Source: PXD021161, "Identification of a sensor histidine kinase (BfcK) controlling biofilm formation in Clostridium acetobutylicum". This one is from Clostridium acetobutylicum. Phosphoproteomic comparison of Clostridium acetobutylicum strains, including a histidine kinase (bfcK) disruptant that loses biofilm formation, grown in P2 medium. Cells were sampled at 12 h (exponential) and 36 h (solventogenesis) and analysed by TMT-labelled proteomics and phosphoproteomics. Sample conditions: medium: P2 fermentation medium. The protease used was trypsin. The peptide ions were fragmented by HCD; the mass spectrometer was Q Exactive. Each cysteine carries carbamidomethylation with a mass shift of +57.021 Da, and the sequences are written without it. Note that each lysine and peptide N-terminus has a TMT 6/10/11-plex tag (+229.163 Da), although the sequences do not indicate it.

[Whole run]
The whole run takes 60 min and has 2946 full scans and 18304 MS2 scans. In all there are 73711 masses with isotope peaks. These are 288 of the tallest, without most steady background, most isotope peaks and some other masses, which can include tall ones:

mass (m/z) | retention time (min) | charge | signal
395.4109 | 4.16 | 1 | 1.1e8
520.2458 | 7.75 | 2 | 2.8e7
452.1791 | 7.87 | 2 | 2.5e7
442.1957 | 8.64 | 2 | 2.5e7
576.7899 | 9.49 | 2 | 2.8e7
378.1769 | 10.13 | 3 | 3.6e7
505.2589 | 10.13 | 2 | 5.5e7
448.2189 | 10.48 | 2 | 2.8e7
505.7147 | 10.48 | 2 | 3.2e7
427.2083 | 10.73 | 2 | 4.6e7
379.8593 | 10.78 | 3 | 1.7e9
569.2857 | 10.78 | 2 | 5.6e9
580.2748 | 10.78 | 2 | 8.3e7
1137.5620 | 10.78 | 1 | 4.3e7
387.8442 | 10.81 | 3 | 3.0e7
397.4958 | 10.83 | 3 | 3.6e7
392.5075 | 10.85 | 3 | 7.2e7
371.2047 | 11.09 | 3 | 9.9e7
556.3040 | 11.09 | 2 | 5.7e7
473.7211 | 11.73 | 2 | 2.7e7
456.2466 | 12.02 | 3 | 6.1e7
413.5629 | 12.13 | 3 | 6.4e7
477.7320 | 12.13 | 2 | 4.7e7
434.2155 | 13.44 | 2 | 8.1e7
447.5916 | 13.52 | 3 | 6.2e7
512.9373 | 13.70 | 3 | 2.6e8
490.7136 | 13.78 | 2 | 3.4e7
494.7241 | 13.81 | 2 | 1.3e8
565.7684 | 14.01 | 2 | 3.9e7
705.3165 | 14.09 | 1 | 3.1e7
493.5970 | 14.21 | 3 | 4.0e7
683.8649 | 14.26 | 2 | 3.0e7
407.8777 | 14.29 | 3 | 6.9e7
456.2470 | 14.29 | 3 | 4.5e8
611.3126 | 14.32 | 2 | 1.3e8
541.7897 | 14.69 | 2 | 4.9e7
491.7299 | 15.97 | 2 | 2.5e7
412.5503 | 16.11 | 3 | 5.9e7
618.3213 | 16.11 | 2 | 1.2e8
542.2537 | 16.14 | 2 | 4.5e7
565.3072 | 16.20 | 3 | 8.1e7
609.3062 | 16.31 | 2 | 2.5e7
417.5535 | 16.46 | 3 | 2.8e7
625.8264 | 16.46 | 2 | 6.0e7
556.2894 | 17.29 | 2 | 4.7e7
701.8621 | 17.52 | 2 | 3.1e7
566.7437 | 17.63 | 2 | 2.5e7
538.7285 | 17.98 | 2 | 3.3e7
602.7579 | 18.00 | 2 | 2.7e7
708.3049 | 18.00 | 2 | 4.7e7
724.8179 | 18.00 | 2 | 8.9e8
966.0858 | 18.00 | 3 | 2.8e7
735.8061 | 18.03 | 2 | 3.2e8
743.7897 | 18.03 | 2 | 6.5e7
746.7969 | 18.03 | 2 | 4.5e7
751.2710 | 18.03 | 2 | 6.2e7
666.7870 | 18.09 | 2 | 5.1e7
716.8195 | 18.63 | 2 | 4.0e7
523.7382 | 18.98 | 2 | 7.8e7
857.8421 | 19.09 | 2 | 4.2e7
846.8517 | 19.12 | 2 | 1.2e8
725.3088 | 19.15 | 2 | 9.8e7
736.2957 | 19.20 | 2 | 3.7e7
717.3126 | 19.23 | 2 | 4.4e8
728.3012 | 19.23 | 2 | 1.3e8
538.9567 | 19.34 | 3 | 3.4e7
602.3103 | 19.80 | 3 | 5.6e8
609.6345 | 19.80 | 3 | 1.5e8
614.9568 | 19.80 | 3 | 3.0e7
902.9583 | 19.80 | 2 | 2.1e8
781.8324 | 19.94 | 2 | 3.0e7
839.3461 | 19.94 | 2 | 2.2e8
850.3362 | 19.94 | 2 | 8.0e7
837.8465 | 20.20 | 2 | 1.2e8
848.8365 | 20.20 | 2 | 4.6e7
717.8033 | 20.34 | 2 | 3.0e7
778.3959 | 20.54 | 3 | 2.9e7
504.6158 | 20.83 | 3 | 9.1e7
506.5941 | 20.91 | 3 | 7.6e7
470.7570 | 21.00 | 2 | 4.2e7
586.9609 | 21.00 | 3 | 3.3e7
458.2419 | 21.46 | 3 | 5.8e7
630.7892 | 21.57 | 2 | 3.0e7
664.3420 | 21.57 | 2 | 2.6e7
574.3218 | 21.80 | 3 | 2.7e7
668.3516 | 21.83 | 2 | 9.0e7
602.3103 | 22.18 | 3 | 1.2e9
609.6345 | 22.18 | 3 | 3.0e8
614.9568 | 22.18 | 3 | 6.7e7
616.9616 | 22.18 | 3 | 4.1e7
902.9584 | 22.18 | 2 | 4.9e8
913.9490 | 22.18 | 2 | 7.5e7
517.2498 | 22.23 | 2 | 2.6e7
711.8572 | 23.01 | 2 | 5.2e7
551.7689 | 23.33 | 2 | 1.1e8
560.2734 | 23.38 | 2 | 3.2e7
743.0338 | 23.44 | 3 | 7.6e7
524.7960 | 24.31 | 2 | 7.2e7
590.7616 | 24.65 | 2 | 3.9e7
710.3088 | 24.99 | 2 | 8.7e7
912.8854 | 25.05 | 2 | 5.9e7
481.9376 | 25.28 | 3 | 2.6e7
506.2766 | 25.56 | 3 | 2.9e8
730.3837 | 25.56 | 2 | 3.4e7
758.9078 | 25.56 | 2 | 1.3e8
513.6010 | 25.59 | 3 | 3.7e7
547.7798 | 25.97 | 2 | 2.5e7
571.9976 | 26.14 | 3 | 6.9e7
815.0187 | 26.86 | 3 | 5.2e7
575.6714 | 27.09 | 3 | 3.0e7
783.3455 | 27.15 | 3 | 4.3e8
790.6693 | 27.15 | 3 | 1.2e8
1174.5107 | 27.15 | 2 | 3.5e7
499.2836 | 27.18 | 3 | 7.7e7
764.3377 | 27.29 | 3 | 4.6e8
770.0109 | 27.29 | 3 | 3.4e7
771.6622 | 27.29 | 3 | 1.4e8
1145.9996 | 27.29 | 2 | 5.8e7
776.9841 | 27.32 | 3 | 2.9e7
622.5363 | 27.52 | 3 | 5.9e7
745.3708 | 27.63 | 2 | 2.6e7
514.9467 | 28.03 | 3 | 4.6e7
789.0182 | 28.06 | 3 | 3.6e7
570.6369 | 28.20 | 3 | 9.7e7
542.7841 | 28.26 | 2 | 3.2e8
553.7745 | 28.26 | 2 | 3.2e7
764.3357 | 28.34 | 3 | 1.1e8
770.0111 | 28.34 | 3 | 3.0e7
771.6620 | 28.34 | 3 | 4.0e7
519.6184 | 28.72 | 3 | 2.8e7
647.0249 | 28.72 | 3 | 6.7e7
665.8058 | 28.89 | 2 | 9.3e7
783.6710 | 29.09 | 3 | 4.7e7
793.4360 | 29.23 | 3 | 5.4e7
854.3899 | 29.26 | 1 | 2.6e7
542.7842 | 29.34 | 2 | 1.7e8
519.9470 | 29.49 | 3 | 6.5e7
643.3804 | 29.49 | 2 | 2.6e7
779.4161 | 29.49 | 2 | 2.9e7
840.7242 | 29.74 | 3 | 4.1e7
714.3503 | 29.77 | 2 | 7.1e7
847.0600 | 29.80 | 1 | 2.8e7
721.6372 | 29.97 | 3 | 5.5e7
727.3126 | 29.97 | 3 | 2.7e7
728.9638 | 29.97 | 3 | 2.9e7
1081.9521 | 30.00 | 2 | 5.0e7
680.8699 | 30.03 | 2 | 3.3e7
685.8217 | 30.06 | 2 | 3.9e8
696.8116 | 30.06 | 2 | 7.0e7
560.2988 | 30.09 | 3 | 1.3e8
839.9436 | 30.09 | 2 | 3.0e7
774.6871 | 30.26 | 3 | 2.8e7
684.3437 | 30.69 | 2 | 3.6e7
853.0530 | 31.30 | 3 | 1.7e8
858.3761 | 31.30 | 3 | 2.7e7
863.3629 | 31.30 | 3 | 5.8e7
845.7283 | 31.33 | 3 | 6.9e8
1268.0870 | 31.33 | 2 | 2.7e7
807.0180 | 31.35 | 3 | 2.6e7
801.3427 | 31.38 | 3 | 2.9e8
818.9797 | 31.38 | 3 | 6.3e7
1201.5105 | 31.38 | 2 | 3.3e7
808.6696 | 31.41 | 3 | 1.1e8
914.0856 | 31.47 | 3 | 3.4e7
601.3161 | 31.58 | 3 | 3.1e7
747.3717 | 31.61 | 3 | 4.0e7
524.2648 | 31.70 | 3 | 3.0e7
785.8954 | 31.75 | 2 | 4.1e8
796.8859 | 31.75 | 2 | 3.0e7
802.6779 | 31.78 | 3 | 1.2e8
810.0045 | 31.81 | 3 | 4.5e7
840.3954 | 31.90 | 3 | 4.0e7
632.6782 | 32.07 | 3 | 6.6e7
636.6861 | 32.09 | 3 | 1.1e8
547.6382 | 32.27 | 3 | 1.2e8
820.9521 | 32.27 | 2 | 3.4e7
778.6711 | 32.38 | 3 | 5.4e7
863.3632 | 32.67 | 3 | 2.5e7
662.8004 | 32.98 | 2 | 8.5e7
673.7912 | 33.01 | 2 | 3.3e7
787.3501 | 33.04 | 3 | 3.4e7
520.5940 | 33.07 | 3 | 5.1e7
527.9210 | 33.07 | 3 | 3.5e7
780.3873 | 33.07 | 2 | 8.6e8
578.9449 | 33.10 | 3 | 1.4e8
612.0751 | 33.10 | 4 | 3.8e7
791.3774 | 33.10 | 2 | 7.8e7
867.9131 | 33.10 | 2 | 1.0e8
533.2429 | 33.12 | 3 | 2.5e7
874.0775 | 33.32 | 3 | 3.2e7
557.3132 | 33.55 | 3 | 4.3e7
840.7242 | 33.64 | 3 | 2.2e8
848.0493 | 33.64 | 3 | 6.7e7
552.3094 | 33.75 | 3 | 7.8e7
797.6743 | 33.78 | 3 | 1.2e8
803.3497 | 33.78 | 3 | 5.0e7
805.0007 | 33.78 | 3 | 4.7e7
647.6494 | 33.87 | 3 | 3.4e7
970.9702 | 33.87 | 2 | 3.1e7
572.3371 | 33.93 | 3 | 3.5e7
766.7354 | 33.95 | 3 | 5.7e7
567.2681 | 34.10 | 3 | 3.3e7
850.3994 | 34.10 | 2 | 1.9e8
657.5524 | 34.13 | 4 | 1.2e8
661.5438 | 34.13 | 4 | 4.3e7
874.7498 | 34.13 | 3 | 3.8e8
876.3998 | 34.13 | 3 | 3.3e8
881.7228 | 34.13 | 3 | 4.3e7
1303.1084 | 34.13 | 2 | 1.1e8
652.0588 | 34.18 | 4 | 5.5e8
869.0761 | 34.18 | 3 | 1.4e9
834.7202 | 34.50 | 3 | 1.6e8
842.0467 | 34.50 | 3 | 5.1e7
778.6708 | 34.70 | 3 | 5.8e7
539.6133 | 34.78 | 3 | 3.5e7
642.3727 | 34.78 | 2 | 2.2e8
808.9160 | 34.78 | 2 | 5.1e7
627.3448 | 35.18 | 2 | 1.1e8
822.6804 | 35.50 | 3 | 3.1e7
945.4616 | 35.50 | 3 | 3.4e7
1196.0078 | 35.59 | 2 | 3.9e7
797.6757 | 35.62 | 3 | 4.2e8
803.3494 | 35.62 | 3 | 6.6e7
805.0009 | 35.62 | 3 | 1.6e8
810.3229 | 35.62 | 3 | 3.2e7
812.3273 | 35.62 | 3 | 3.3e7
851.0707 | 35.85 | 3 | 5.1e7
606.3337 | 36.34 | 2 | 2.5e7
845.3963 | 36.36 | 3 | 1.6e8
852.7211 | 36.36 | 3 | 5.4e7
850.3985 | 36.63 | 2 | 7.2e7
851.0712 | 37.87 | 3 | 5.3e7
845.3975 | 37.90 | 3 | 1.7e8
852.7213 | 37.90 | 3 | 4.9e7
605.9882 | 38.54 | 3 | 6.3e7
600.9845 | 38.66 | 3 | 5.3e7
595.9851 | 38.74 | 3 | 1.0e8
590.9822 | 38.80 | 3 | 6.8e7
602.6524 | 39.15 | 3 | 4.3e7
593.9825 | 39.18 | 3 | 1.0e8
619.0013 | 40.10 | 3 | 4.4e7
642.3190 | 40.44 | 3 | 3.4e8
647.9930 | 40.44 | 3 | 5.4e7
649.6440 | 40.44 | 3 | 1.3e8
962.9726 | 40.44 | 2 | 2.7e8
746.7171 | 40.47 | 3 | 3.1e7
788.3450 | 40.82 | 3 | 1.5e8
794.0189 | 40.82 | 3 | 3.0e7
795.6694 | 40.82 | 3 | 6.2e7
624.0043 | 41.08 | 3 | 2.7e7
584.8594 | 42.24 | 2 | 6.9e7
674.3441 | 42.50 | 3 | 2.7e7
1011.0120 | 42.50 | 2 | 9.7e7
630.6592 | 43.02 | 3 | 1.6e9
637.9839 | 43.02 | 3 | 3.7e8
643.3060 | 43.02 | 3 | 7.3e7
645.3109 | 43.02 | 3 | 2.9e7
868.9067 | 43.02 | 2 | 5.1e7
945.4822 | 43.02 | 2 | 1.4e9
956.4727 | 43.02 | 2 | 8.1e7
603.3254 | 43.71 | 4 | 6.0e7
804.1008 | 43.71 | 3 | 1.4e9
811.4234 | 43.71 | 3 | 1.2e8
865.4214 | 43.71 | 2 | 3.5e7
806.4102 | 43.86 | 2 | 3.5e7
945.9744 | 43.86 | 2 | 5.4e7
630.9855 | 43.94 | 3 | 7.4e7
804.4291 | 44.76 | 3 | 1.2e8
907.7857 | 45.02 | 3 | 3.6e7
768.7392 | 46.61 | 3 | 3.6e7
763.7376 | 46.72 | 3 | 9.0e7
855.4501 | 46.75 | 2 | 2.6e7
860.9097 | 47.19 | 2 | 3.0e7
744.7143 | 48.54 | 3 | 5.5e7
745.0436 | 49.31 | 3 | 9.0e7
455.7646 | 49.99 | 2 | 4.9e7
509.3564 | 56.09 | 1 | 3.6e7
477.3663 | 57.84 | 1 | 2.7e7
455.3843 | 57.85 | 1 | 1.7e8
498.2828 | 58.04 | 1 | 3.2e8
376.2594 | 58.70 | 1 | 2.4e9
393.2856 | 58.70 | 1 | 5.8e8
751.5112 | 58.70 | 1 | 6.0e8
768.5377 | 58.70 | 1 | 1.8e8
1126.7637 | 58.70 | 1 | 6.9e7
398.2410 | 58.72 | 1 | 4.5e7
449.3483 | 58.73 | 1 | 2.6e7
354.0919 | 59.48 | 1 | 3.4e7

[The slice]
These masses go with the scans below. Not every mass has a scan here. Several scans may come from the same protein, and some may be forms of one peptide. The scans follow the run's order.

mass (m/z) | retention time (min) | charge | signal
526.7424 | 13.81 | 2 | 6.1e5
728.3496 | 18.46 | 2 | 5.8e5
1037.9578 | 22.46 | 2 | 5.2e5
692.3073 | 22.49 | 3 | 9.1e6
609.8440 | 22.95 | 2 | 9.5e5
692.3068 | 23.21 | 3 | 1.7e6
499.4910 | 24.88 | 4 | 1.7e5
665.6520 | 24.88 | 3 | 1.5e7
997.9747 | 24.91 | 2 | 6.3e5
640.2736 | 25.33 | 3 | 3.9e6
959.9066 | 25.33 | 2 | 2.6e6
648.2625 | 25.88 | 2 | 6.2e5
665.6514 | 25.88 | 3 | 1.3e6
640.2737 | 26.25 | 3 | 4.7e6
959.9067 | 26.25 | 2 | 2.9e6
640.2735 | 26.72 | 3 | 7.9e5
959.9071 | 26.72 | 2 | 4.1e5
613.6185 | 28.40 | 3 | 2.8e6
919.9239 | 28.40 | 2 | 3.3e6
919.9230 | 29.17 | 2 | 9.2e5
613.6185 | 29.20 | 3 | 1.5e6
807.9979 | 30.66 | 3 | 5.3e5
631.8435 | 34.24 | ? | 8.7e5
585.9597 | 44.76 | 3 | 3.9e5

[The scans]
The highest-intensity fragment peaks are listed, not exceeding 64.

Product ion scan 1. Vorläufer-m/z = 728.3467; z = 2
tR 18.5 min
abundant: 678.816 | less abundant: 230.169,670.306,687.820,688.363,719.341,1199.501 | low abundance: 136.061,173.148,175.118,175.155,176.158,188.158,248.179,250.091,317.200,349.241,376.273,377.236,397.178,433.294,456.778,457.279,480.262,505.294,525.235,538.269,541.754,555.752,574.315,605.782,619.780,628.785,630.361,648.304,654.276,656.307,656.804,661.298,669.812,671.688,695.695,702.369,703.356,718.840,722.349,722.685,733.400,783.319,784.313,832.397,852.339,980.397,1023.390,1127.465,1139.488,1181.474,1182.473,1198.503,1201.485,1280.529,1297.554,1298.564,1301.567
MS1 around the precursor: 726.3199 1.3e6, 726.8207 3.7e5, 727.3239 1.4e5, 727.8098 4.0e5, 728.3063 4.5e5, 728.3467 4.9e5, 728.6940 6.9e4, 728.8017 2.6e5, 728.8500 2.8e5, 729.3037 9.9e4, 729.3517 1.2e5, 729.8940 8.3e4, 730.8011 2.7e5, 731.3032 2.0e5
Peak labels: 230.169 -> whole tag, 317.200 -> b1, 376.273 -> y1, 433.294 -> y2, 480.262 -> b2, 719.341 -> parent-H2O^2+, 733.400 -> y5, 1023.390 -> b6, 1139.488 -> y7
Possible peptides:
1. SYY(ph)GNEGK (toss-up)
From: non-specific protein-tyrosine kinase (CA_C3040, Q97ER8), if the peptide is right

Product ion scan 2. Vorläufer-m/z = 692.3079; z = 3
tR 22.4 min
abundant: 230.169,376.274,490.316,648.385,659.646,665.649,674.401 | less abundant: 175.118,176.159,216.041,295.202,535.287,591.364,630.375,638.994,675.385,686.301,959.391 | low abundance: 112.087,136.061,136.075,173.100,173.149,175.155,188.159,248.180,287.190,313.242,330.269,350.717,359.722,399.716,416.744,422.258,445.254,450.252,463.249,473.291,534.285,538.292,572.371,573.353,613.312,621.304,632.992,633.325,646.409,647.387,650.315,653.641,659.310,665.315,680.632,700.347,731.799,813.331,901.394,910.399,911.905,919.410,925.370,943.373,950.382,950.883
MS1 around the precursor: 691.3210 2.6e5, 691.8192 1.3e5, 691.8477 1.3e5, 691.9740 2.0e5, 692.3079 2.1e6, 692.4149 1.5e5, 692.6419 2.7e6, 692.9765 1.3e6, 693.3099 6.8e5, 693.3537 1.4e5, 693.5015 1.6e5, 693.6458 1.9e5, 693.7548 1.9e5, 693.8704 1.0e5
Peak labels: 112.087 -> imm. R-NH3, 136.075 -> imm. Y, 175.118 -> y1, 216.041 -> imm. Y(ph), 230.169 -> whole tag, 287.190 -> b1, 295.202 -> y3^2+, 350.717 -> y4-H2O^2+, 359.722 -> y4^2+, 416.744 -> y5^2+, 422.258 -> a2, 445.254 -> y6^2+, 450.252 -> b2, 572.371 -> y3-NH3, 613.312 -> b3, 659.646 -> parent-H3PO4^3+, 686.301 -> parent-H2O^3+, 700.347 -> b4, 731.799 -> y9^2+, 813.331 -> y10^2+, 925.370 -> b5-H2O, 943.373 -> b5
Possible peptides:
1. GYYSY(ph)Y(ph)GNEGKR (near certain)
From: non-specific protein-tyrosine kinase (CA_C3040, Q97ER8)

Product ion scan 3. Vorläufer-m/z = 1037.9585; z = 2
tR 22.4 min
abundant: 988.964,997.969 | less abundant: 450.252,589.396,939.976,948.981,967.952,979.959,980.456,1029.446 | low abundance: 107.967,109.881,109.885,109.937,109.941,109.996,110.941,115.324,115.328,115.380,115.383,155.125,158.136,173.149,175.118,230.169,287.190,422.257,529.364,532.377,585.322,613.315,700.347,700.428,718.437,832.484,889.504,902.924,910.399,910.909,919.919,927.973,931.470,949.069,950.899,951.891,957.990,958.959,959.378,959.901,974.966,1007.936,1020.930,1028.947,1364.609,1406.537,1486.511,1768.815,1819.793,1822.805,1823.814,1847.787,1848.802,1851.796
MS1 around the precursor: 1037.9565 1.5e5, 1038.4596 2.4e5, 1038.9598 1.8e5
Same neutral mass as scan 2, in a different charge state and at about the same time. Recurring here: that scan's b1, b2, b3, b4 and y1.
Peak labels: 175.118 -> y1, 230.169 -> whole tag, 287.190 -> b1, 422.257 -> a2, 450.252 -> b2, 532.377 -> y2, 585.322 -> a3, 589.396 -> y3, 613.315 -> b3, 700.347 -> b4, 700.428 -> y4-H2O, 718.437 -> y4, 832.484 -> y5, 889.504 -> y6, 950.899 -> b11^2+, 988.964 -> parent-H3PO4^2+, 1028.947 -> parent-H2O^2+, 1029.446 -> parent-NH3^2+, 1486.511 -> b9
Possible peptides:
1. GYYSY(ph)Y(ph)GNEGKR (toss-up)
2. GYYS(ph)Y(ph)YGNEGKR (long shot)
3. GYYS(ph)YY(ph)GNEGKR (long shot)
These differ only in where the modification sits.
From: non-specific protein-tyrosine kinase (CA_C3040, Q97ER8)

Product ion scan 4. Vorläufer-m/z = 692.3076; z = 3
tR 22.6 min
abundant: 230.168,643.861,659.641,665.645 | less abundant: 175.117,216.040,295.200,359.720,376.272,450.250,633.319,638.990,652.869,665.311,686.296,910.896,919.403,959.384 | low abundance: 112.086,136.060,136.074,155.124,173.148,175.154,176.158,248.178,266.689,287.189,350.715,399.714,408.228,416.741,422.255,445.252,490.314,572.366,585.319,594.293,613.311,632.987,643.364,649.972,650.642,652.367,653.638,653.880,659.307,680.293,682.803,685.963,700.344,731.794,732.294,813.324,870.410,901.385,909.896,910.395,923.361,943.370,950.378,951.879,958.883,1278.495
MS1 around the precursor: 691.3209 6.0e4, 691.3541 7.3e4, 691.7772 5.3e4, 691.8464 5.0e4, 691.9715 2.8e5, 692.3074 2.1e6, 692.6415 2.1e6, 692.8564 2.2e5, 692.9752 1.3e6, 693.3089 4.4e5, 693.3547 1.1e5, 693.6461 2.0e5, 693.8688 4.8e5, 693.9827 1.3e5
The same precursor as scan 2 and at about the same time. The peaks in common include that scan's b5, y1, y3^2+, y4^2+, y5^2+, y6^2+, y9^2+ and y10^2+.
Peak labels: 112.086 -> imm. R-NH3, 136.074 -> imm. Y, 175.117 -> y1, 216.040 -> imm. Y(ph), 230.168 -> whole tag, 266.689 -> y2^2+, 287.189 -> b1, 295.200 -> y3^2+, 350.715 -> y4-H2O^2+, 359.720 -> y4^2+, 408.228 -> y5-NH3^2+, 416.741 -> y5^2+, 422.255 -> a2, 445.252 -> y6^2+, 450.250 -> b2, 572.366 -> y3-NH3, 585.319 -> a3, 613.311 -> b3, 659.641 -> parent-H3PO4^3+, 686.296 -> parent-H2O^3+, 700.344 -> b4, 731.794 -> y9^2+, 732.294 -> y9^2+ M+1, 813.324 -> y10^2+, 943.370 -> b5
Possible peptides:
1. GYYSY(ph)Y(ph)GNEGKR (near certain)
From: non-specific protein-tyrosine kinase (CA_C3040, Q97ER8)

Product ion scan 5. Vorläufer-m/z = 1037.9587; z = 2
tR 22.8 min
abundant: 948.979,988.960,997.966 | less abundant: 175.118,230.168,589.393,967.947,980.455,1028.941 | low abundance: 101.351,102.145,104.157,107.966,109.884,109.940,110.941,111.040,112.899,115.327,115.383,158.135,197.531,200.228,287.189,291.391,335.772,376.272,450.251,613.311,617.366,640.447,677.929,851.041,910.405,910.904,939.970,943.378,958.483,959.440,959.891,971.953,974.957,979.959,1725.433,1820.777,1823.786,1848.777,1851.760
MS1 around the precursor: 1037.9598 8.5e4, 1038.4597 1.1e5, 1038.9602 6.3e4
The same neutral mass as scan 2, in a different charge state and at about the same time. Shared peaks include scan 2's b1, b2, b3, b5 and y1.
Peak labels: 175.118 -> y1, 230.168 -> whole tag, 287.189 -> b1, 450.251 -> b2, 589.393 -> y3, 613.311 -> b3, 943.378 -> b5, 988.960 -> parent-H3PO4^2+, 1028.941 -> parent-H2O^2+
Possible peptides:
1. GYYSY(ph)Y(ph)GNEGKR (toss-up)
2. GYYS(ph)YY(ph)GNEGKR (long shot)
3. GYYS(ph)Y(ph)YGNEGKR (long shot)
These differ only in where the modification sits.
From: non-specific protein-tyrosine kinase (CA_C3040, Q97ER8)

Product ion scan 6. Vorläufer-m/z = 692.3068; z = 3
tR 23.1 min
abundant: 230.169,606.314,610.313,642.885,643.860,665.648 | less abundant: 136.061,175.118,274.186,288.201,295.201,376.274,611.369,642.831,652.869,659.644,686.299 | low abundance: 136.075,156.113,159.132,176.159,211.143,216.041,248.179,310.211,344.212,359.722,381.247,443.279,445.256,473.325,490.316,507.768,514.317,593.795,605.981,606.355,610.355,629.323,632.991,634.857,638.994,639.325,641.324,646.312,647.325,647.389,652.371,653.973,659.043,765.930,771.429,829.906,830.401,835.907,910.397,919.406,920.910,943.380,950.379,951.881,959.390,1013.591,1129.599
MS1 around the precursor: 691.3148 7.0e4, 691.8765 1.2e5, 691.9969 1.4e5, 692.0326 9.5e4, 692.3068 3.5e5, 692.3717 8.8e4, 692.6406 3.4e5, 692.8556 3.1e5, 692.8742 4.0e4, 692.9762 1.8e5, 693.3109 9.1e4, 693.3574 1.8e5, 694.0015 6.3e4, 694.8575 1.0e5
Peak labels: 136.075 -> imm. Y, 175.118 -> y1, 216.041 -> imm. Y(ph), 230.169 -> whole tag, 295.201 -> y3^2+, 359.722 -> y4^2+, 445.256 -> y6^2+, 659.644 -> parent-H3PO4^3+, 686.299 -> parent-H2O^3+, 943.380 -> b5
Possible peptides:
1. GYY(ph)SYY(ph)GNEGKR (long shot)
2. GY(ph)YSYY(ph)GNEGKR (long shot)
3. GY(ph)Y(ph)SYYGNEGKR (long shot)
4. GY(ph)YS(ph)YYGNEGKR (long shot)
These differ only in where the modification sits.
From: non-specific protein-tyrosine kinase (CA_C3040, Q97ER8), if the peptide is right

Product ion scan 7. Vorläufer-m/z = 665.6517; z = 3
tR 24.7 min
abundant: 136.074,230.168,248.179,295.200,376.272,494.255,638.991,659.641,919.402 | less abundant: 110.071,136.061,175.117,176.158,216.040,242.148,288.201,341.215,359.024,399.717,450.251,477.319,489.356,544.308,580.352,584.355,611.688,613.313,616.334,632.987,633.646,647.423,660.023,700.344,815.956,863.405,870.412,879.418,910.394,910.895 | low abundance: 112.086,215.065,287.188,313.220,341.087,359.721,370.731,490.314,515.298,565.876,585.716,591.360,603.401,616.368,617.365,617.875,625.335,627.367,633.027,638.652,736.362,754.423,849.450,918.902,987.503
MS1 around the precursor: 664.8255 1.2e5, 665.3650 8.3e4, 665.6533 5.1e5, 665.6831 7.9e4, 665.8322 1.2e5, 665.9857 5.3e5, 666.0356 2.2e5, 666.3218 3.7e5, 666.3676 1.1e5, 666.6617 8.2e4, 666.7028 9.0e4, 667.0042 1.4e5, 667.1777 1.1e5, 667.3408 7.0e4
Against scan 4, this peptide measures about 79.97 Da lighter. Recurring here: scan 4's b1, b2, b3, b4, y1, y3^2+ and y4^2+. Shifted by that mass: that scan's b5 to 863.405.
Peak labels: 112.086 -> imm. R-NH3, 136.074 -> imm. Y, 175.117 -> y1, 216.040 -> imm. Y(ph), 230.168 -> whole tag, 287.188 -> b1, 295.200 -> y3^2+, 359.721 -> y4^2+, 450.251 -> b2, 613.313 -> b3, 632.987 -> parent-H3PO4^3+, 659.641 -> parent-H2O^3+, 700.344 -> b4, 863.405 -> b5
Possible peptides:
1. GYYSYY(ph)GNEGKR (very likely)
From: non-specific protein-tyrosine kinase (CA_C3040, Q97ER8)

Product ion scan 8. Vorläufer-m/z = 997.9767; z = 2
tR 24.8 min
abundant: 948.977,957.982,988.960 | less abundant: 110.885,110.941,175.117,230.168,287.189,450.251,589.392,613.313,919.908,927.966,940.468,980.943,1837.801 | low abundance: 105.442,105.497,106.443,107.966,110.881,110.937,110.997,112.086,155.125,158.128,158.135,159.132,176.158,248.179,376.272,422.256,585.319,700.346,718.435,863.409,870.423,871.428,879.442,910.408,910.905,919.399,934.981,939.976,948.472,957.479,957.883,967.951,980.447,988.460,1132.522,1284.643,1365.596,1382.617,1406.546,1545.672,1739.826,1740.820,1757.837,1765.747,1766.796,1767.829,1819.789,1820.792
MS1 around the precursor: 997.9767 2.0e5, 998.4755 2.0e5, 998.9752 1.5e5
Same neutral mass as scan 7, at another charge and at about the same time. Recurring here: that scan's b1, b2, b3, b4, b5 and y1.
Peak labels: 112.086 -> imm. R-NH3, 175.117 -> y1, 230.168 -> whole tag, 287.189 -> b1, 422.256 -> a2, 450.251 -> b2, 585.319 -> a3, 589.392 -> y3, 613.313 -> b3, 700.346 -> b4, 718.435 -> y4, 863.409 -> b5, 910.905 -> b11^2+, 948.977 -> parent-H3PO4^2+, 988.960 -> parent-H2O^2+, 1132.522 -> y7, 1365.596 -> y9-NH3, 1382.617 -> y9, 1406.546 -> b9, 1545.672 -> y10, 1820.792 -> b11
Possible peptides:
1. GYYSYY(ph)GNEGKR (near certain)
From: non-specific protein-tyrosine kinase (CA_C3040, Q97ER8)

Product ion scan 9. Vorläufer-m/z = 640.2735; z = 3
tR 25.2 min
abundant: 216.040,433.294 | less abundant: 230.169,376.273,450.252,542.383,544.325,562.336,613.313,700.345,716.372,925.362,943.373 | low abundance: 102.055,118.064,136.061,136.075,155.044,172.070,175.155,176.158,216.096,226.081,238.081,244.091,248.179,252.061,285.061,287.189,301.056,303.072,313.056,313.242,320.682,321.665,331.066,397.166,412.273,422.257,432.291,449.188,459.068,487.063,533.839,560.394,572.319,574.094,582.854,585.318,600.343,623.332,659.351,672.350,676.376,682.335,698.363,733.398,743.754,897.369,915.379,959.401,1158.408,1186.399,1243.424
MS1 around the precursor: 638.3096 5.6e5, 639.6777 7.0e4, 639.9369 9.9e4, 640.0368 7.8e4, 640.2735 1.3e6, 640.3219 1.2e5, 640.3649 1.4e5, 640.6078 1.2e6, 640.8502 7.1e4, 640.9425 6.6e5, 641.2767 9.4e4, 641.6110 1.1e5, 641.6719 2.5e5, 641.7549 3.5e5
Compared with scan 7, this peptide measures about 76.13 Da lighter. Shared peaks include scan 7's b1, b2, b3 and b4.
Peak labels: 102.055 -> imm. E, 136.075 -> imm. Y, 172.070 -> int GN, 216.040 -> imm. Y(ph), 216.096 -> int NE-CO, 226.081 -> int NE-H2O, 230.169 -> whole tag, 244.091 -> int NE, 287.189 -> b1, 301.056 -> int Y(ph)G, 303.072 -> int SY(ph)-CO, 313.056 -> int SY(ph)-H2O, 331.066 -> int SY(ph), 376.273 -> y1, 422.257 -> a2, 433.294 -> y2, 450.252 -> b2, 459.068 -> int Y(ph)Y(ph)-CO, 487.063 -> int Y(ph)Y(ph), 544.325 -> y3-H2O, 562.336 -> y3, 574.094 -> int SY(ph)Y(ph), 585.318 -> a3, 613.313 -> b3, 659.351 -> y4-NH3, 672.350 -> a4, 676.376 -> y4, 682.335 -> b4-H2O, 700.345 -> b4, 716.372 -> y5-NH3, 733.398 -> y5, 915.379 -> a5, 925.362 -> b5-H2O, 943.373 -> b5, 959.401 -> y6-NH3, 1158.408 -> a6, 1186.399 -> b6, 1243.424 -> b7
Possible peptides:
1. GYYSY(ph)Y(ph)GNEGK (near certain)
From: non-specific protein-tyrosine kinase (CA_C3040, Q97ER8)

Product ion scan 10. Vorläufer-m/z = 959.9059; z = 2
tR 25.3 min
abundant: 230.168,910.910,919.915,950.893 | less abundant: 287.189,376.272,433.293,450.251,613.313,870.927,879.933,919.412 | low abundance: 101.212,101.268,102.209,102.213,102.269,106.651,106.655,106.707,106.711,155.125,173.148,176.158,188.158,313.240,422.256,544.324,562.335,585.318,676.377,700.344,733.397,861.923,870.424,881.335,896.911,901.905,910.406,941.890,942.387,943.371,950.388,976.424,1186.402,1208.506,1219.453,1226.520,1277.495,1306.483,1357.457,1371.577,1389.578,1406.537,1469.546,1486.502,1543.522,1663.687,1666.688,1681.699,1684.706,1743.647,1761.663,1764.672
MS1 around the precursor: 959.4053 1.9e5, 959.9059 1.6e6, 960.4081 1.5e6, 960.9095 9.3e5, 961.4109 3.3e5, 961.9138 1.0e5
Same neutral mass as scan 9, in a different charge state and at about the same time. Shared peaks include scan 9's b4, b5, b6, y1, y2, y3, y4 and y5.
Peak labels: 230.168 -> whole tag, 287.189 -> b1, 376.272 -> y1, 422.256 -> a2, 433.293 -> y2, 450.251 -> b2, 544.324 -> y3-H2O, 562.335 -> y3, 585.318 -> a3, 613.313 -> b3, 676.377 -> y4, 700.344 -> b4, 733.397 -> y5, 910.910 -> parent-H3PO4^2+, 943.371 -> b5, 950.893 -> parent-H2O^2+, 976.424 -> y6, 1186.402 -> b6, 1219.453 -> y7, 1306.483 -> y8, 1357.457 -> b8, 1469.546 -> y9, 1486.502 -> b9, 1543.522 -> b10
Possible peptides:
1. GYYSY(ph)Y(ph)GNEGK (near certain)
From: non-specific protein-tyrosine kinase (CA_C3040, Q97ER8)

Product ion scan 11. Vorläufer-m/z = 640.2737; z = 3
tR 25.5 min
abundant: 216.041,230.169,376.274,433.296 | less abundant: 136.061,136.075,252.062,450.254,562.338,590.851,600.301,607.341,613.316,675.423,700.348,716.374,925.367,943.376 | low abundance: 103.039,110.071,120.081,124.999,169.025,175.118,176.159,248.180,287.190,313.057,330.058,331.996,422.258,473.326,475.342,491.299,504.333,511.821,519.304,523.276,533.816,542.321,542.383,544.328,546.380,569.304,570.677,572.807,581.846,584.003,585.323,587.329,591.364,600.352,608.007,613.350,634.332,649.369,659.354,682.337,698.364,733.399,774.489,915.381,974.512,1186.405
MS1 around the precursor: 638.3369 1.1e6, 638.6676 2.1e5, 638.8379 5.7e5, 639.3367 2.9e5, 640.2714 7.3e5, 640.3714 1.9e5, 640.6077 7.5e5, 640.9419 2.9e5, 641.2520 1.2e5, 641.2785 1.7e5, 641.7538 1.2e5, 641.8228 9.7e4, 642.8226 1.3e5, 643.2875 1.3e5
The same precursor as scan 9 and at about the same time. Shared peaks include that scan's b3, b4, b5, b6, y1, y2, y3 and y5.
Peak labels: 136.075 -> imm. Y, 216.041 -> imm. Y(ph), 230.169 -> whole tag, 287.190 -> b1, 376.274 -> y1, 422.258 -> a2, 433.296 -> y2, 450.254 -> b2, 544.328 -> y3-H2O, 562.338 -> y3, 585.323 -> a3, 613.316 -> b3, 659.354 -> y4-NH3, 682.337 -> b4-H2O, 700.348 -> b4, 716.374 -> y5-NH3, 733.399 -> y5, 915.381 -> a5, 925.367 -> b5-H2O, 943.376 -> b5, 1186.405 -> b6
Possible peptides:
1. GYYSY(ph)Y(ph)GNEGK (near certain)
From: non-specific protein-tyrosine kinase (CA_C3040, Q97ER8)

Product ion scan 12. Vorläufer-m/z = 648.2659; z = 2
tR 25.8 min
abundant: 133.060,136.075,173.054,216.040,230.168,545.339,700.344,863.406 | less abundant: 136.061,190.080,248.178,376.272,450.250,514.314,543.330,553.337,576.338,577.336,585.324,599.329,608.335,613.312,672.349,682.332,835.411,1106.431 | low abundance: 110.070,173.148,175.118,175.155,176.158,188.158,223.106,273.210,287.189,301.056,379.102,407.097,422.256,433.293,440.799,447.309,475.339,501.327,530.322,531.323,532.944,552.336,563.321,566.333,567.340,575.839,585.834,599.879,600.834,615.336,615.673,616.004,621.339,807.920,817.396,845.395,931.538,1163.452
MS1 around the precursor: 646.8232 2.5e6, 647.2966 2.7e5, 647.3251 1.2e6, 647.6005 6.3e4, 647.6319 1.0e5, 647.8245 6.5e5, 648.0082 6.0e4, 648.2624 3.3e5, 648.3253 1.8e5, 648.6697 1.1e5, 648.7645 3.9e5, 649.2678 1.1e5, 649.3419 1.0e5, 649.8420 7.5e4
Relative to scan 10, the neutral mass is about 623.28 Da lighter. The peaks in common include that scan's b1, b2, b3 and b4.
Peak labels: 133.060 -> y1, 136.075 -> imm. Y, 173.054 -> y2-NH3, 190.080 -> y2, 216.040 -> imm. Y(ph), 230.168 -> whole tag, 287.189 -> b1, 422.256 -> a2, 450.250 -> b2, 585.324 -> a3, 613.312 -> b3, 672.349 -> a4, 682.332 -> b4-H2O, 700.344 -> b4, 835.411 -> a5, 845.395 -> b5-H2O, 863.406 -> b5, 1106.431 -> b6, 1163.452 -> b7
Possible peptides:
1. GYYSYY(ph)GN (near certain)
From: non-specific protein-tyrosine kinase (CA_C3040, Q97ER8)

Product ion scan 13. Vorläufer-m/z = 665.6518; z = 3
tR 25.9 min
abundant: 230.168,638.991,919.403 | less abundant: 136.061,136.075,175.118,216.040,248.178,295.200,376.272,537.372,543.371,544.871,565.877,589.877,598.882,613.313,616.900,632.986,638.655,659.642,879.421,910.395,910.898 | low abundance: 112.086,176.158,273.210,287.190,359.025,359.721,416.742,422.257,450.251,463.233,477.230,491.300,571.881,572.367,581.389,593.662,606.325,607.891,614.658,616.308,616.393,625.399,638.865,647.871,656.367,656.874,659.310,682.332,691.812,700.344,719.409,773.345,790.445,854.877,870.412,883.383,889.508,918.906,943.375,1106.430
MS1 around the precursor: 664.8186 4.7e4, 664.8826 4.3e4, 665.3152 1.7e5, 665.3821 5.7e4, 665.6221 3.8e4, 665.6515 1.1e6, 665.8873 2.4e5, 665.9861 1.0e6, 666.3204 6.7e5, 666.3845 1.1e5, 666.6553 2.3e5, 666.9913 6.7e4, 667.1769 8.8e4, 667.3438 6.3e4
The same precursor as scan 7. A modification may sit on another residue here, which would move the fragments between the two sites. Recurring here: scan 7's b1, b2, b3, b4, y1, y3^2+ and y4^2+.
Peak labels: 112.086 -> imm. R-NH3, 136.075 -> imm. Y, 175.118 -> y1, 216.040 -> imm. Y(ph), 230.168 -> whole tag, 287.190 -> b1, 295.200 -> y3^2+, 359.721 -> y4^2+, 416.742 -> y5^2+, 422.257 -> a2, 450.251 -> b2, 572.367 -> y3-NH3, 613.313 -> b3, 632.986 -> parent-H3PO4^3+, 659.642 -> parent-H2O^3+, 682.332 -> b4-H2O, 691.812 -> y9^2+, 700.344 -> b4, 773.345 -> y10^2+, 854.877 -> y11^2+, 943.375 -> b5, 1106.430 -> b6
Possible peptides:
1. GYYSY(ph)YGNEGKR (very likely)
2. GYYSYY(ph)GNEGKR (long shot)
These differ only in where the modification sits.
From: non-specific protein-tyrosine kinase (CA_C3040, Q97ER8)

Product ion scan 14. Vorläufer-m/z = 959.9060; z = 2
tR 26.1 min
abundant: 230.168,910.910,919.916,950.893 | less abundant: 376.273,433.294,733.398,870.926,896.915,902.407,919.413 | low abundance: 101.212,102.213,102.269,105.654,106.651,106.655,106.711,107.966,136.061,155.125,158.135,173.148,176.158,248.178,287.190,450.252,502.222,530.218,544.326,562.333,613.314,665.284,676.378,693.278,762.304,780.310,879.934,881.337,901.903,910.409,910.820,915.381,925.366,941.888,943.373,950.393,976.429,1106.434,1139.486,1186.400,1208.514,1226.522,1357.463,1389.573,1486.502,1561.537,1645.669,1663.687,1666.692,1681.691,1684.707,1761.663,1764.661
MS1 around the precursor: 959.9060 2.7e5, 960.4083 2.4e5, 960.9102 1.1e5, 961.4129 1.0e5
The same precursor as scan 10. A modification may sit on another residue here, which would move the fragments between the two sites. Shared peaks include scan 10's b8, b9, y1, y2, y3, y4, y5 and y6.
Peak labels: 230.168 -> whole tag, 287.190 -> b1, 376.273 -> y1, 433.294 -> y2, 502.222 -> a2, 530.218 -> b2, 544.326 -> y3-H2O, 562.333 -> y3, 665.284 -> a3, 676.378 -> y4, 693.278 -> b3, 733.398 -> y5, 762.304 -> b4-H2O, 780.310 -> b4, 910.910 -> parent-H3PO4^2+, 915.381 -> a5, 925.366 -> b5-H2O, 943.373 -> b5, 950.893 -> parent-H2O^2+, 976.429 -> y6, 1139.486 -> y7, 1186.400 -> b6, 1208.514 -> y8-H2O, 1226.522 -> y8, 1357.463 -> b8, 1389.573 -> y9, 1486.502 -> b9
Possible peptides:
1. GY(ph)YSYY(ph)GNEGK (very likely)
2. GYY(ph)SYY(ph)GNEGK (long shot)
These differ only in where the modification sits.
From: non-specific protein-tyrosine kinase (CA_C3040, Q97ER8)

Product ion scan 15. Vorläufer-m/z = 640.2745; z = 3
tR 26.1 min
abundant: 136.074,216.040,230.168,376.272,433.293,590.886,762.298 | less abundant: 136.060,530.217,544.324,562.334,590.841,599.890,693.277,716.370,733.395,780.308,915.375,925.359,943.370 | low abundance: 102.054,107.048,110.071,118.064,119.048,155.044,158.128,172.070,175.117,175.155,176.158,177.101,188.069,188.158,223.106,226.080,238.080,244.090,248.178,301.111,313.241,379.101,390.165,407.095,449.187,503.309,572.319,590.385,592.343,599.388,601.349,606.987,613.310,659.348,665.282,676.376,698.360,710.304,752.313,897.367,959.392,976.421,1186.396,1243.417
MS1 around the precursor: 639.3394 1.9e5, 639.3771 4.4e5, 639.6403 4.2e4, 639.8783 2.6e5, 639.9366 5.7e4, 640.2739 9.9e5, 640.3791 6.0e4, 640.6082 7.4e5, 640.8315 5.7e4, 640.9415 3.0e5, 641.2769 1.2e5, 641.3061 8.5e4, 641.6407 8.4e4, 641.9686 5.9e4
The same precursor as scan 11. A modification may sit on another residue here, which would move the fragments between the two sites. The peaks in common include scan 11's b5, b6, y1, y2, y3 and y5.
Peak labels: 102.054 -> imm. E, 136.074 -> imm. Y, 172.070 -> int GN, 216.040 -> imm. Y(ph), 226.080 -> int NE-H2O, 230.168 -> whole tag, 244.090 -> int NE, 301.111 -> int GNE, 376.272 -> y1, 379.101 -> int Y(ph)Y-CO, 407.095 -> int Y(ph)Y, 433.293 -> y2, 530.217 -> b2, 544.324 -> y3-H2O, 562.334 -> y3, 659.348 -> y4-NH3, 665.282 -> a3, 676.376 -> y4, 693.277 -> b3, 716.370 -> y5-NH3, 733.395 -> y5, 752.313 -> a4, 762.298 -> b4-H2O, 780.308 -> b4, 915.375 -> a5, 925.359 -> b5-H2O, 943.370 -> b5, 959.392 -> y6-NH3, 976.421 -> y6, 1186.396 -> b6, 1243.417 -> b7
Possible peptides:
1. GY(ph)YSYY(ph)GNEGK (near certain)
From: non-specific protein-tyrosine kinase (CA_C3040, Q97ER8)

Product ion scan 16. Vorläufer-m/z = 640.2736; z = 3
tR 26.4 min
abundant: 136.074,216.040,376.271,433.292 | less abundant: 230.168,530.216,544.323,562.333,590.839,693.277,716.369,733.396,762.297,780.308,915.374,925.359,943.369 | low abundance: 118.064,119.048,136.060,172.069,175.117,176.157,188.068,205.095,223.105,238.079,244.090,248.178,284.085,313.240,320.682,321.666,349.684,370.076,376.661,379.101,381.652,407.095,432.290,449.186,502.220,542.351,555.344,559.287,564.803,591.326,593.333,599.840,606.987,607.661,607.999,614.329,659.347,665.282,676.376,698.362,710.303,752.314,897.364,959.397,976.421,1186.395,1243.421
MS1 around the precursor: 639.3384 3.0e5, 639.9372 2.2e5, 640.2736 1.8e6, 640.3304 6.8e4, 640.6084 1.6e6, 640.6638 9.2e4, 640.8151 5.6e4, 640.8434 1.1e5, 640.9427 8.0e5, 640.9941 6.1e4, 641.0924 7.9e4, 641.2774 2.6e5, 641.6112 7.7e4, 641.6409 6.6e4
The same precursor as scan 9. A modification may sit on another residue here, which would move the fragments between the two sites. Recurring here: scan 9's b5, b6, b7, y1, y2, y3, y4 and y5.
Peak labels: 136.074 -> imm. Y, 172.069 -> int GN, 216.040 -> imm. Y(ph), 230.168 -> whole tag, 244.090 -> int NE, 376.271 -> y1, 379.101 -> int Y(ph)Y-CO, 407.095 -> int Y(ph)Y, 433.292 -> y2, 502.220 -> a2, 530.216 -> b2, 544.323 -> y3-H2O, 562.333 -> y3, 659.347 -> y4-NH3, 665.282 -> a3, 676.376 -> y4, 693.277 -> b3, 716.369 -> y5-NH3, 733.396 -> y5, 752.314 -> a4, 762.297 -> b4-H2O, 780.308 -> b4, 915.374 -> a5, 925.359 -> b5-H2O, 943.369 -> b5, 959.397 -> y6-NH3, 976.421 -> y6, 1186.395 -> b6, 1243.421 -> b7
Possible peptides:
1. GY(ph)YSYY(ph)GNEGK (near certain)
From: non-specific protein-tyrosine kinase (CA_C3040, Q97ER8)

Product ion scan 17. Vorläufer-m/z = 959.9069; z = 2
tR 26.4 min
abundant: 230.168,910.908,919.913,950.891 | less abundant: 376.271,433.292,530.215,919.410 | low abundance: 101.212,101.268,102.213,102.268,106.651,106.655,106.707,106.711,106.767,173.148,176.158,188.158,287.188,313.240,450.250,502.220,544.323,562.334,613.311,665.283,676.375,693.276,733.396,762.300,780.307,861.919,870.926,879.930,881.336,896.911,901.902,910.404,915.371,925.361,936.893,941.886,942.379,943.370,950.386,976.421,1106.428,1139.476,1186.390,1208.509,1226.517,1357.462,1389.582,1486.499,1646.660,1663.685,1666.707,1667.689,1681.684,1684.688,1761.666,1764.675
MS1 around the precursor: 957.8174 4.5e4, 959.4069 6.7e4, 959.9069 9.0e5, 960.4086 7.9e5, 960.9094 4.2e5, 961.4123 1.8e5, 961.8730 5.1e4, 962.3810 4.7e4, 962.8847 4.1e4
Same neutral mass as scan 11, at another charge. A modification may sit on another residue here, which would move the fragments between the two sites. Recurring here: that scan's b1, b5, b6, y1, y2, y3 and y5.
Peak labels: 230.168 -> whole tag, 287.188 -> b1, 376.271 -> y1, 433.292 -> y2, 502.220 -> a2, 530.215 -> b2, 544.323 -> y3-H2O, 562.334 -> y3, 665.283 -> a3, 676.375 -> y4, 693.276 -> b3, 733.396 -> y5, 762.300 -> b4-H2O, 780.307 -> b4, 910.908 -> parent-H3PO4^2+, 915.371 -> a5, 925.361 -> b5-H2O, 943.370 -> b5, 950.891 -> parent-H2O^2+, 976.421 -> y6, 1139.476 -> y7, 1186.390 -> b6, 1208.509 -> y8-H2O, 1226.517 -> y8, 1357.462 -> b8, 1389.582 -> y9, 1486.499 -> b9
Possible peptides:
1. GY(ph)YSYY(ph)GNEGK (very likely)
From: non-specific protein-tyrosine kinase (CA_C3040, Q97ER8)

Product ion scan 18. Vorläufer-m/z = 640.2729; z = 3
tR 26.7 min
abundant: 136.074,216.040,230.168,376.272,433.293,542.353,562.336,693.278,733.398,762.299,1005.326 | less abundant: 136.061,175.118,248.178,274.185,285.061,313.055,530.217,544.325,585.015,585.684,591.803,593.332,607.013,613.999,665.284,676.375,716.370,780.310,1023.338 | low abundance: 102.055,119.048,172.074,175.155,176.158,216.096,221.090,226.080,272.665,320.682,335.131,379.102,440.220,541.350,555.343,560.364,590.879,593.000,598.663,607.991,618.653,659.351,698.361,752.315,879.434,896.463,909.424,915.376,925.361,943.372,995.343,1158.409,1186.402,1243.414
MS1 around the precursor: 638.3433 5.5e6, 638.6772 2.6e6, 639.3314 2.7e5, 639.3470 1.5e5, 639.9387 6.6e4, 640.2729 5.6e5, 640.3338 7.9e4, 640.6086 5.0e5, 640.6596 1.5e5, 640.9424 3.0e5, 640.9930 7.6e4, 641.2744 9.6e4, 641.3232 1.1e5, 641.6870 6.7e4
Same neutral mass as scan 10, in a different charge state. A modification may sit on another residue here, which would move the fragments between the two sites. Recurring here: that scan's b6, y1, y2, y3, y4 and y5.
Peak labels: 102.055 -> imm. E, 136.074 -> imm. Y, 216.040 -> imm. Y(ph), 221.090 -> int YG, 230.168 -> whole tag, 272.665 -> y3-H2O^2+, 335.131 -> int YGN, 376.272 -> y1, 433.293 -> y2, 440.220 -> y6-NH3^2+, 530.217 -> b2, 544.325 -> y3-H2O, 562.336 -> y3, 659.351 -> y4-NH3, 665.284 -> a3, 676.375 -> y4, 693.278 -> b3, 716.370 -> y5-NH3, 733.398 -> y5, 752.315 -> a4, 762.299 -> b4-H2O, 780.310 -> b4, 879.434 -> y6-NH3, 896.463 -> y6, 995.343 -> a5, 1005.326 -> b5-H2O, 1023.338 -> b5, 1158.409 -> a6, 1186.402 -> b6, 1243.414 -> b7
Possible peptides:
1. GY(ph)YSY(ph)YGNEGK (very likely)
2. GY(ph)YS(ph)YYGNEGK (long shot)
These differ only in where the modification sits.
From: non-specific protein-tyrosine kinase (CA_C3040, Q97ER8)

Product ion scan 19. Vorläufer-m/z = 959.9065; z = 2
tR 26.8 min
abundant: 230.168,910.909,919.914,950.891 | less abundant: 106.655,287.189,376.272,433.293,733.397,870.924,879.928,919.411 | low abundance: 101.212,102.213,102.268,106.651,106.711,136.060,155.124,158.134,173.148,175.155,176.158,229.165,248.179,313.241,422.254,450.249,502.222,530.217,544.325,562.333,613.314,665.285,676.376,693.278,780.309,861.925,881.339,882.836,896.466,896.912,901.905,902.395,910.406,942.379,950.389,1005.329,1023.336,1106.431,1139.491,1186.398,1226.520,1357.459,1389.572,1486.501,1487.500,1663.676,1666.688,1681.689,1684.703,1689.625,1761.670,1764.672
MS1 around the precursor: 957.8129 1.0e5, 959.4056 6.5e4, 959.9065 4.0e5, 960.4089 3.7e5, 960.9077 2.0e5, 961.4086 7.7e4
The same neutral mass as scan 9, at another charge, but 2 min later. A modification may sit on another residue here, which would move the fragments between the two sites. The peaks in common include scan 9's b1, b6, y1, y2, y3, y4 and y5.
Peak labels: 230.168 -> whole tag, 287.189 -> b1, 376.272 -> y1, 433.293 -> y2, 502.222 -> a2, 530.217 -> b2, 544.325 -> y3-H2O, 562.333 -> y3, 665.285 -> a3, 676.376 -> y4, 693.278 -> b3, 733.397 -> y5, 780.309 -> b4, 896.466 -> y6, 910.909 -> parent-H3PO4^2+, 950.891 -> parent-H2O^2+, 1005.329 -> b5-H2O, 1023.336 -> b5, 1139.491 -> y7, 1186.398 -> b6, 1226.520 -> y8, 1357.459 -> b8, 1389.572 -> y9, 1486.501 -> b9, 1487.500 -> b9 M+1
Possible peptides:
1. GY(ph)YSY(ph)YGNEGK (very likely)
2. GYY(ph)SY(ph)YGNEGK (long shot)
These differ only in where the modification sits.
From: non-specific protein-tyrosine kinase (CA_C3040, Q97ER8)

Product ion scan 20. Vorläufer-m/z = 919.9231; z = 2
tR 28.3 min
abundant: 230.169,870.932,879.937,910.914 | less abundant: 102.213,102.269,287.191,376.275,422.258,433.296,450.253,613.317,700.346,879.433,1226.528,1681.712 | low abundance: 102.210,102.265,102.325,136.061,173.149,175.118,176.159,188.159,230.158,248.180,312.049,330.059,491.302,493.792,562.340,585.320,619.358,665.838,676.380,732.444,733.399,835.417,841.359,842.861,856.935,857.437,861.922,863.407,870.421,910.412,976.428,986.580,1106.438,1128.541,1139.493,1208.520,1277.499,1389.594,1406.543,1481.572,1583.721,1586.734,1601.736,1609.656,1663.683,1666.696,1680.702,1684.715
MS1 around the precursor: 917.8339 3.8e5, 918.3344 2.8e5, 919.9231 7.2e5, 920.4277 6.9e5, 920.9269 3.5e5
Against scan 18, the neutral mass is about 79.97 Da lighter. Shared peaks include scan 18's y1, y2, y3, y4 and y5. Shifted by that mass: scan 18's b2 to 450.253, b3 to 613.317, b4 to 700.346, b6 to 1106.438.
Peak labels: 230.169 -> whole tag, 287.191 -> b1, 376.275 -> y1, 422.258 -> a2, 433.296 -> y2, 450.253 -> b2, 562.340 -> y3, 585.320 -> a3, 613.317 -> b3, 676.380 -> y4, 700.346 -> b4, 733.399 -> y5, 835.417 -> a5, 863.407 -> b5, 870.932 -> parent-H3PO4^2+, 910.914 -> parent-H2O^2+, 976.428 -> y6, 1106.438 -> b6, 1139.493 -> y7, 1208.520 -> y8-H2O, 1226.528 -> y8, 1277.499 -> b8, 1389.594 -> y9, 1406.543 -> b9
Possible peptides:
1. GYYSYY(ph)GNEGK (near certain)
From: non-specific protein-tyrosine kinase (CA_C3040, Q97ER8)

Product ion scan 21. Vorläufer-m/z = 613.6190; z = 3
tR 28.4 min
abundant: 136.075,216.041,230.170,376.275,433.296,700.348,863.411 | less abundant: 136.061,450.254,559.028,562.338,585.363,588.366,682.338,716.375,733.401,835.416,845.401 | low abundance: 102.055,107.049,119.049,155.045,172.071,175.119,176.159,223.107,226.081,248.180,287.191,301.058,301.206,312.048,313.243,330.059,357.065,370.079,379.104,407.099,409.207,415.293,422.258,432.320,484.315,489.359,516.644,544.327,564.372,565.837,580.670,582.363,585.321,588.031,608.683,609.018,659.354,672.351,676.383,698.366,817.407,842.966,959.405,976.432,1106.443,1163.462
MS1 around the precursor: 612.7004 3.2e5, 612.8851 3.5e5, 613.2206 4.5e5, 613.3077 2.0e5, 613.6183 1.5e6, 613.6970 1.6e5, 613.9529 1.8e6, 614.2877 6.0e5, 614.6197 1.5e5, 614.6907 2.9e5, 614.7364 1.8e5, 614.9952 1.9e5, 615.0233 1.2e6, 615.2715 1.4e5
The same neutral mass as scan 20, at another charge and at about the same time. The peaks in common include that scan's b5, b6, y1, y2, y3, y4, y5 and y6.
Peak labels: 102.055 -> imm. E, 136.075 -> imm. Y, 172.071 -> int GN, 216.041 -> imm. Y(ph), 230.170 -> whole tag, 287.191 -> b1, 301.058 -> int Y(ph)G, 376.275 -> y1, 379.104 -> int YY(ph)-CO, 407.099 -> int YY(ph), 422.258 -> a2, 433.296 -> y2, 450.254 -> b2, 544.327 -> y3-H2O, 562.338 -> y3, 585.321 -> a3, 659.354 -> y4-NH3, 672.351 -> a4, 676.383 -> y4, 682.338 -> b4-H2O, 700.348 -> b4, 716.375 -> y5-NH3, 733.401 -> y5, 835.416 -> a5, 845.401 -> b5-H2O, 863.411 -> b5, 959.405 -> y6-NH3, 976.432 -> y6, 1106.443 -> b6, 1163.462 -> b7
Possible peptides:
1. GYYSYY(ph)GNEGK (near certain)
From: non-specific protein-tyrosine kinase (CA_C3040, Q97ER8)

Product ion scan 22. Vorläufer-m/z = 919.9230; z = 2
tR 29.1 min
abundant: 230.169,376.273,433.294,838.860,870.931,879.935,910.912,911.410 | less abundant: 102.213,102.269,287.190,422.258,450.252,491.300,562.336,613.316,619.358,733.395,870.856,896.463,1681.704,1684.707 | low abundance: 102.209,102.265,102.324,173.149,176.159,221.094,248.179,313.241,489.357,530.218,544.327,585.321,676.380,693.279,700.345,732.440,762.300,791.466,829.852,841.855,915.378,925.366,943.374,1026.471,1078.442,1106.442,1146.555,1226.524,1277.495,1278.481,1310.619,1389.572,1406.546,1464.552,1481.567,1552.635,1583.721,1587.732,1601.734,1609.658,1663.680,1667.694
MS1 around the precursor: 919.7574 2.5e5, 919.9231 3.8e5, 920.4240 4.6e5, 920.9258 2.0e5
Same precursor as scan 20. A modification may sit on another residue here, which would move the fragments between the two sites. The peaks in common include scan 20's b9, y1, y2, y3, y4, y5, y8 and y9.
Peak labels: 230.169 -> whole tag, 287.190 -> b1, 376.273 -> y1, 422.258 -> a2, 433.294 -> y2, 450.252 -> b2, 544.327 -> y3-H2O, 562.336 -> y3, 585.321 -> a3, 613.316 -> b3, 676.380 -> y4, 700.345 -> b4, 733.395 -> y5, 870.931 -> parent-H3PO4^2+, 896.463 -> y6, 910.912 -> parent-H2O^2+, 911.410 -> parent-NH3^2+, 915.378 -> a5, 925.366 -> b5-H2O, 943.374 -> b5, 1078.442 -> a6, 1106.442 -> b6, 1226.524 -> y8, 1277.495 -> b8, 1389.572 -> y9, 1406.546 -> b9, 1552.635 -> y10
Possible peptides:
1. GYYSY(ph)YGNEGK (likely)
2. GYY(ph)SYYGNEGK (long shot)
These differ only in where the modification sits.
From: non-specific protein-tyrosine kinase (CA_C3040, Q97ER8)

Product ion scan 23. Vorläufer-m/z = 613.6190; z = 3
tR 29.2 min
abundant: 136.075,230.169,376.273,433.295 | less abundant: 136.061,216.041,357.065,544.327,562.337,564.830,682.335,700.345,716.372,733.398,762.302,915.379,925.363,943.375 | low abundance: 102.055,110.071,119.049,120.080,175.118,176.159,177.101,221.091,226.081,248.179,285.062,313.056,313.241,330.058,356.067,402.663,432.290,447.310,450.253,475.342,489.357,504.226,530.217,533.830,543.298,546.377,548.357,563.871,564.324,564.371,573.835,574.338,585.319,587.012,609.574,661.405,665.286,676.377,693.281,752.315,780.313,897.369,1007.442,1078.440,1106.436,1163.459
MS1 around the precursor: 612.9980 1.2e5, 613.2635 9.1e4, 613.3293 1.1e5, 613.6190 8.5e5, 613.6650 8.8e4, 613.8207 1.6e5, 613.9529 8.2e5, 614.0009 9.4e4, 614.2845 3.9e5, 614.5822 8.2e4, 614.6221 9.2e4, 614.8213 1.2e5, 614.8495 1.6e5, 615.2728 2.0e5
Same precursor as scan 21. A modification may sit on another residue here, which would move the fragments between the two sites. Shared peaks include scan 21's b6, b7, y1, y2, y3, y4 and y5.
Peak labels: 102.055 -> imm. E, 136.075 -> imm. Y, 216.041 -> imm. Y(ph), 221.091 -> int YG, 230.169 -> whole tag, 376.273 -> y1, 433.295 -> y2, 530.217 -> b2, 544.327 -> y3-H2O, 562.337 -> y3, 665.286 -> a3, 676.377 -> y4, 693.281 -> b3, 716.372 -> y5-NH3, 733.398 -> y5, 752.315 -> a4, 762.302 -> b4-H2O, 780.313 -> b4, 915.379 -> a5, 925.363 -> b5-H2O, 943.375 -> b5, 1078.440 -> a6, 1106.436 -> b6, 1163.459 -> b7
Possible peptides:
1. GY(ph)YSYYGNEGK (toss-up)
2. GYY(ph)SYYGNEGK (long shot)
These differ only in where the modification sits.
From: non-specific protein-tyrosine kinase (CA_C3040, Q97ER8)

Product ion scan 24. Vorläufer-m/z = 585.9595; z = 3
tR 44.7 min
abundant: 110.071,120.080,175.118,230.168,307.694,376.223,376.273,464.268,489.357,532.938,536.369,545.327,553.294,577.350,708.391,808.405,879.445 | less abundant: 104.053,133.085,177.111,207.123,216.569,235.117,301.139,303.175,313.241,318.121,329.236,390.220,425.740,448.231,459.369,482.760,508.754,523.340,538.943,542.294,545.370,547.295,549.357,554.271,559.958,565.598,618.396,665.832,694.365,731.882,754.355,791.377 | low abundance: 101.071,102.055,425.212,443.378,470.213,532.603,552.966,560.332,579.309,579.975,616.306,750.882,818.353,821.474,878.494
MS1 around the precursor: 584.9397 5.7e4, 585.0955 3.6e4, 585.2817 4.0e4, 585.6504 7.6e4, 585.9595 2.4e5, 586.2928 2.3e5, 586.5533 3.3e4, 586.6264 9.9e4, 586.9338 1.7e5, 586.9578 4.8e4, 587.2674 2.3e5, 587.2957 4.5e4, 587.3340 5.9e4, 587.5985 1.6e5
Peak labels: 110.071 -> imm. H, 120.080 -> imm. F, 175.118 -> y1, 230.168 -> whole tag, 318.121 -> y2-NH3, 329.236 -> b1, 390.220 -> b5-H3PO4^2+, 425.740 -> b6-H3PO4^2+, 448.231 -> y3, 470.213 -> int HANF, 482.760 -> b7-H3PO4^2+, 508.754 -> y8^2+, 545.327 -> b3-H3PO4, 547.295 -> y4, 553.294 -> parent-H3PO4^3+, 694.365 -> y5, 791.377 -> b11^2+, 808.405 -> y6, 879.445 -> y7
Possible peptides:
1. VFS(ph)PHANFVLCR (near certain)
From: Histidinol-phosphate aminotransferase (hisC, Q97JB7)

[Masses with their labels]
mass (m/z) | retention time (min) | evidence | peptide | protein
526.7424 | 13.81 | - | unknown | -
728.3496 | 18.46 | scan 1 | SYY(ph)GNEGK (uncertain) | non-specific protein-tyrosine kinase (Q97ER8), if the peptide is right
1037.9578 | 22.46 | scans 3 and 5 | GYYSY(ph)Y(ph)GNEGKR (site uncertain) | non-specific protein-tyrosine kinase (Q97ER8)
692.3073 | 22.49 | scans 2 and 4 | GYYSY(ph)Y(ph)GNEGKR | non-specific protein-tyrosine kinase (Q97ER8)
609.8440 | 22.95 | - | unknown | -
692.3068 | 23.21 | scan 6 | GYY(ph)SYY(ph)GNEGKR (only a guess) | non-specific protein-tyrosine kinase (Q97ER8), if the peptide is right
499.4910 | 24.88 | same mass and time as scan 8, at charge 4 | GYYSYY(ph)GNEGKR | non-specific protein-tyrosine kinase (Q97ER8)
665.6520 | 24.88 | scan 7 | GYYSYY(ph)GNEGKR | non-specific protein-tyrosine kinase (Q97ER8)
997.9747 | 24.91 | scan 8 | GYYSYY(ph)GNEGKR | non-specific protein-tyrosine kinase (Q97ER8)
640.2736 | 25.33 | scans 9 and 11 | GYYSY(ph)Y(ph)GNEGK | non-specific protein-tyrosine kinase (Q97ER8)
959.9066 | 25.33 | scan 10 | GYYSY(ph)Y(ph)GNEGK | non-specific protein-tyrosine kinase (Q97ER8)
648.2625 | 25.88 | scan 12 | GYYSYY(ph)GN | non-specific protein-tyrosine kinase (Q97ER8)
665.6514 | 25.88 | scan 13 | GYYSY(ph)YGNEGKR (site uncertain) | non-specific protein-tyrosine kinase (Q97ER8)
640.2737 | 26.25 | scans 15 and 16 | GY(ph)YSYY(ph)GNEGK | non-specific protein-tyrosine kinase (Q97ER8)
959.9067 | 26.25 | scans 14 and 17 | GY(ph)YSYY(ph)GNEGK | non-specific protein-tyrosine kinase (Q97ER8)
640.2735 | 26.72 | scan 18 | GY(ph)YSY(ph)YGNEGK (site uncertain) | non-specific protein-tyrosine kinase (Q97ER8)
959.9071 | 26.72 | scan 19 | GY(ph)YSY(ph)YGNEGK (site uncertain) | non-specific protein-tyrosine kinase (Q97ER8)
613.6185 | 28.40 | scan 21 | GYYSYY(ph)GNEGK | non-specific protein-tyrosine kinase (Q97ER8)
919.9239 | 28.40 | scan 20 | GYYSYY(ph)GNEGK | non-specific protein-tyrosine kinase (Q97ER8)
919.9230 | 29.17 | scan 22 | GYYSY(ph)YGNEGK (site uncertain) | non-specific protein-tyrosine kinase (Q97ER8)
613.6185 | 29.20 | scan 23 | GY(ph)YSYYGNEGK (site uncertain) | non-specific protein-tyrosine kinase (Q97ER8)
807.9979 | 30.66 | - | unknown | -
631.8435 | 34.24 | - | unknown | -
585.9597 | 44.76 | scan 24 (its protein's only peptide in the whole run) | VFS(ph)PHANFVLCR | hisC (rests on one peptide)

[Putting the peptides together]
- Scans 2, 3, 4, 5, 7, 8, 9, 10, 11, 12, 13, 14, 15, 16, 17, 18, 19, 20, 21, 22 and 23: 3 peptides of non-specific protein-tyrosine kinase (CA_C3040, Q97ER8). These scans cover residues 209-220 of its 232 residues. Scans 1 and 6 may belong here too.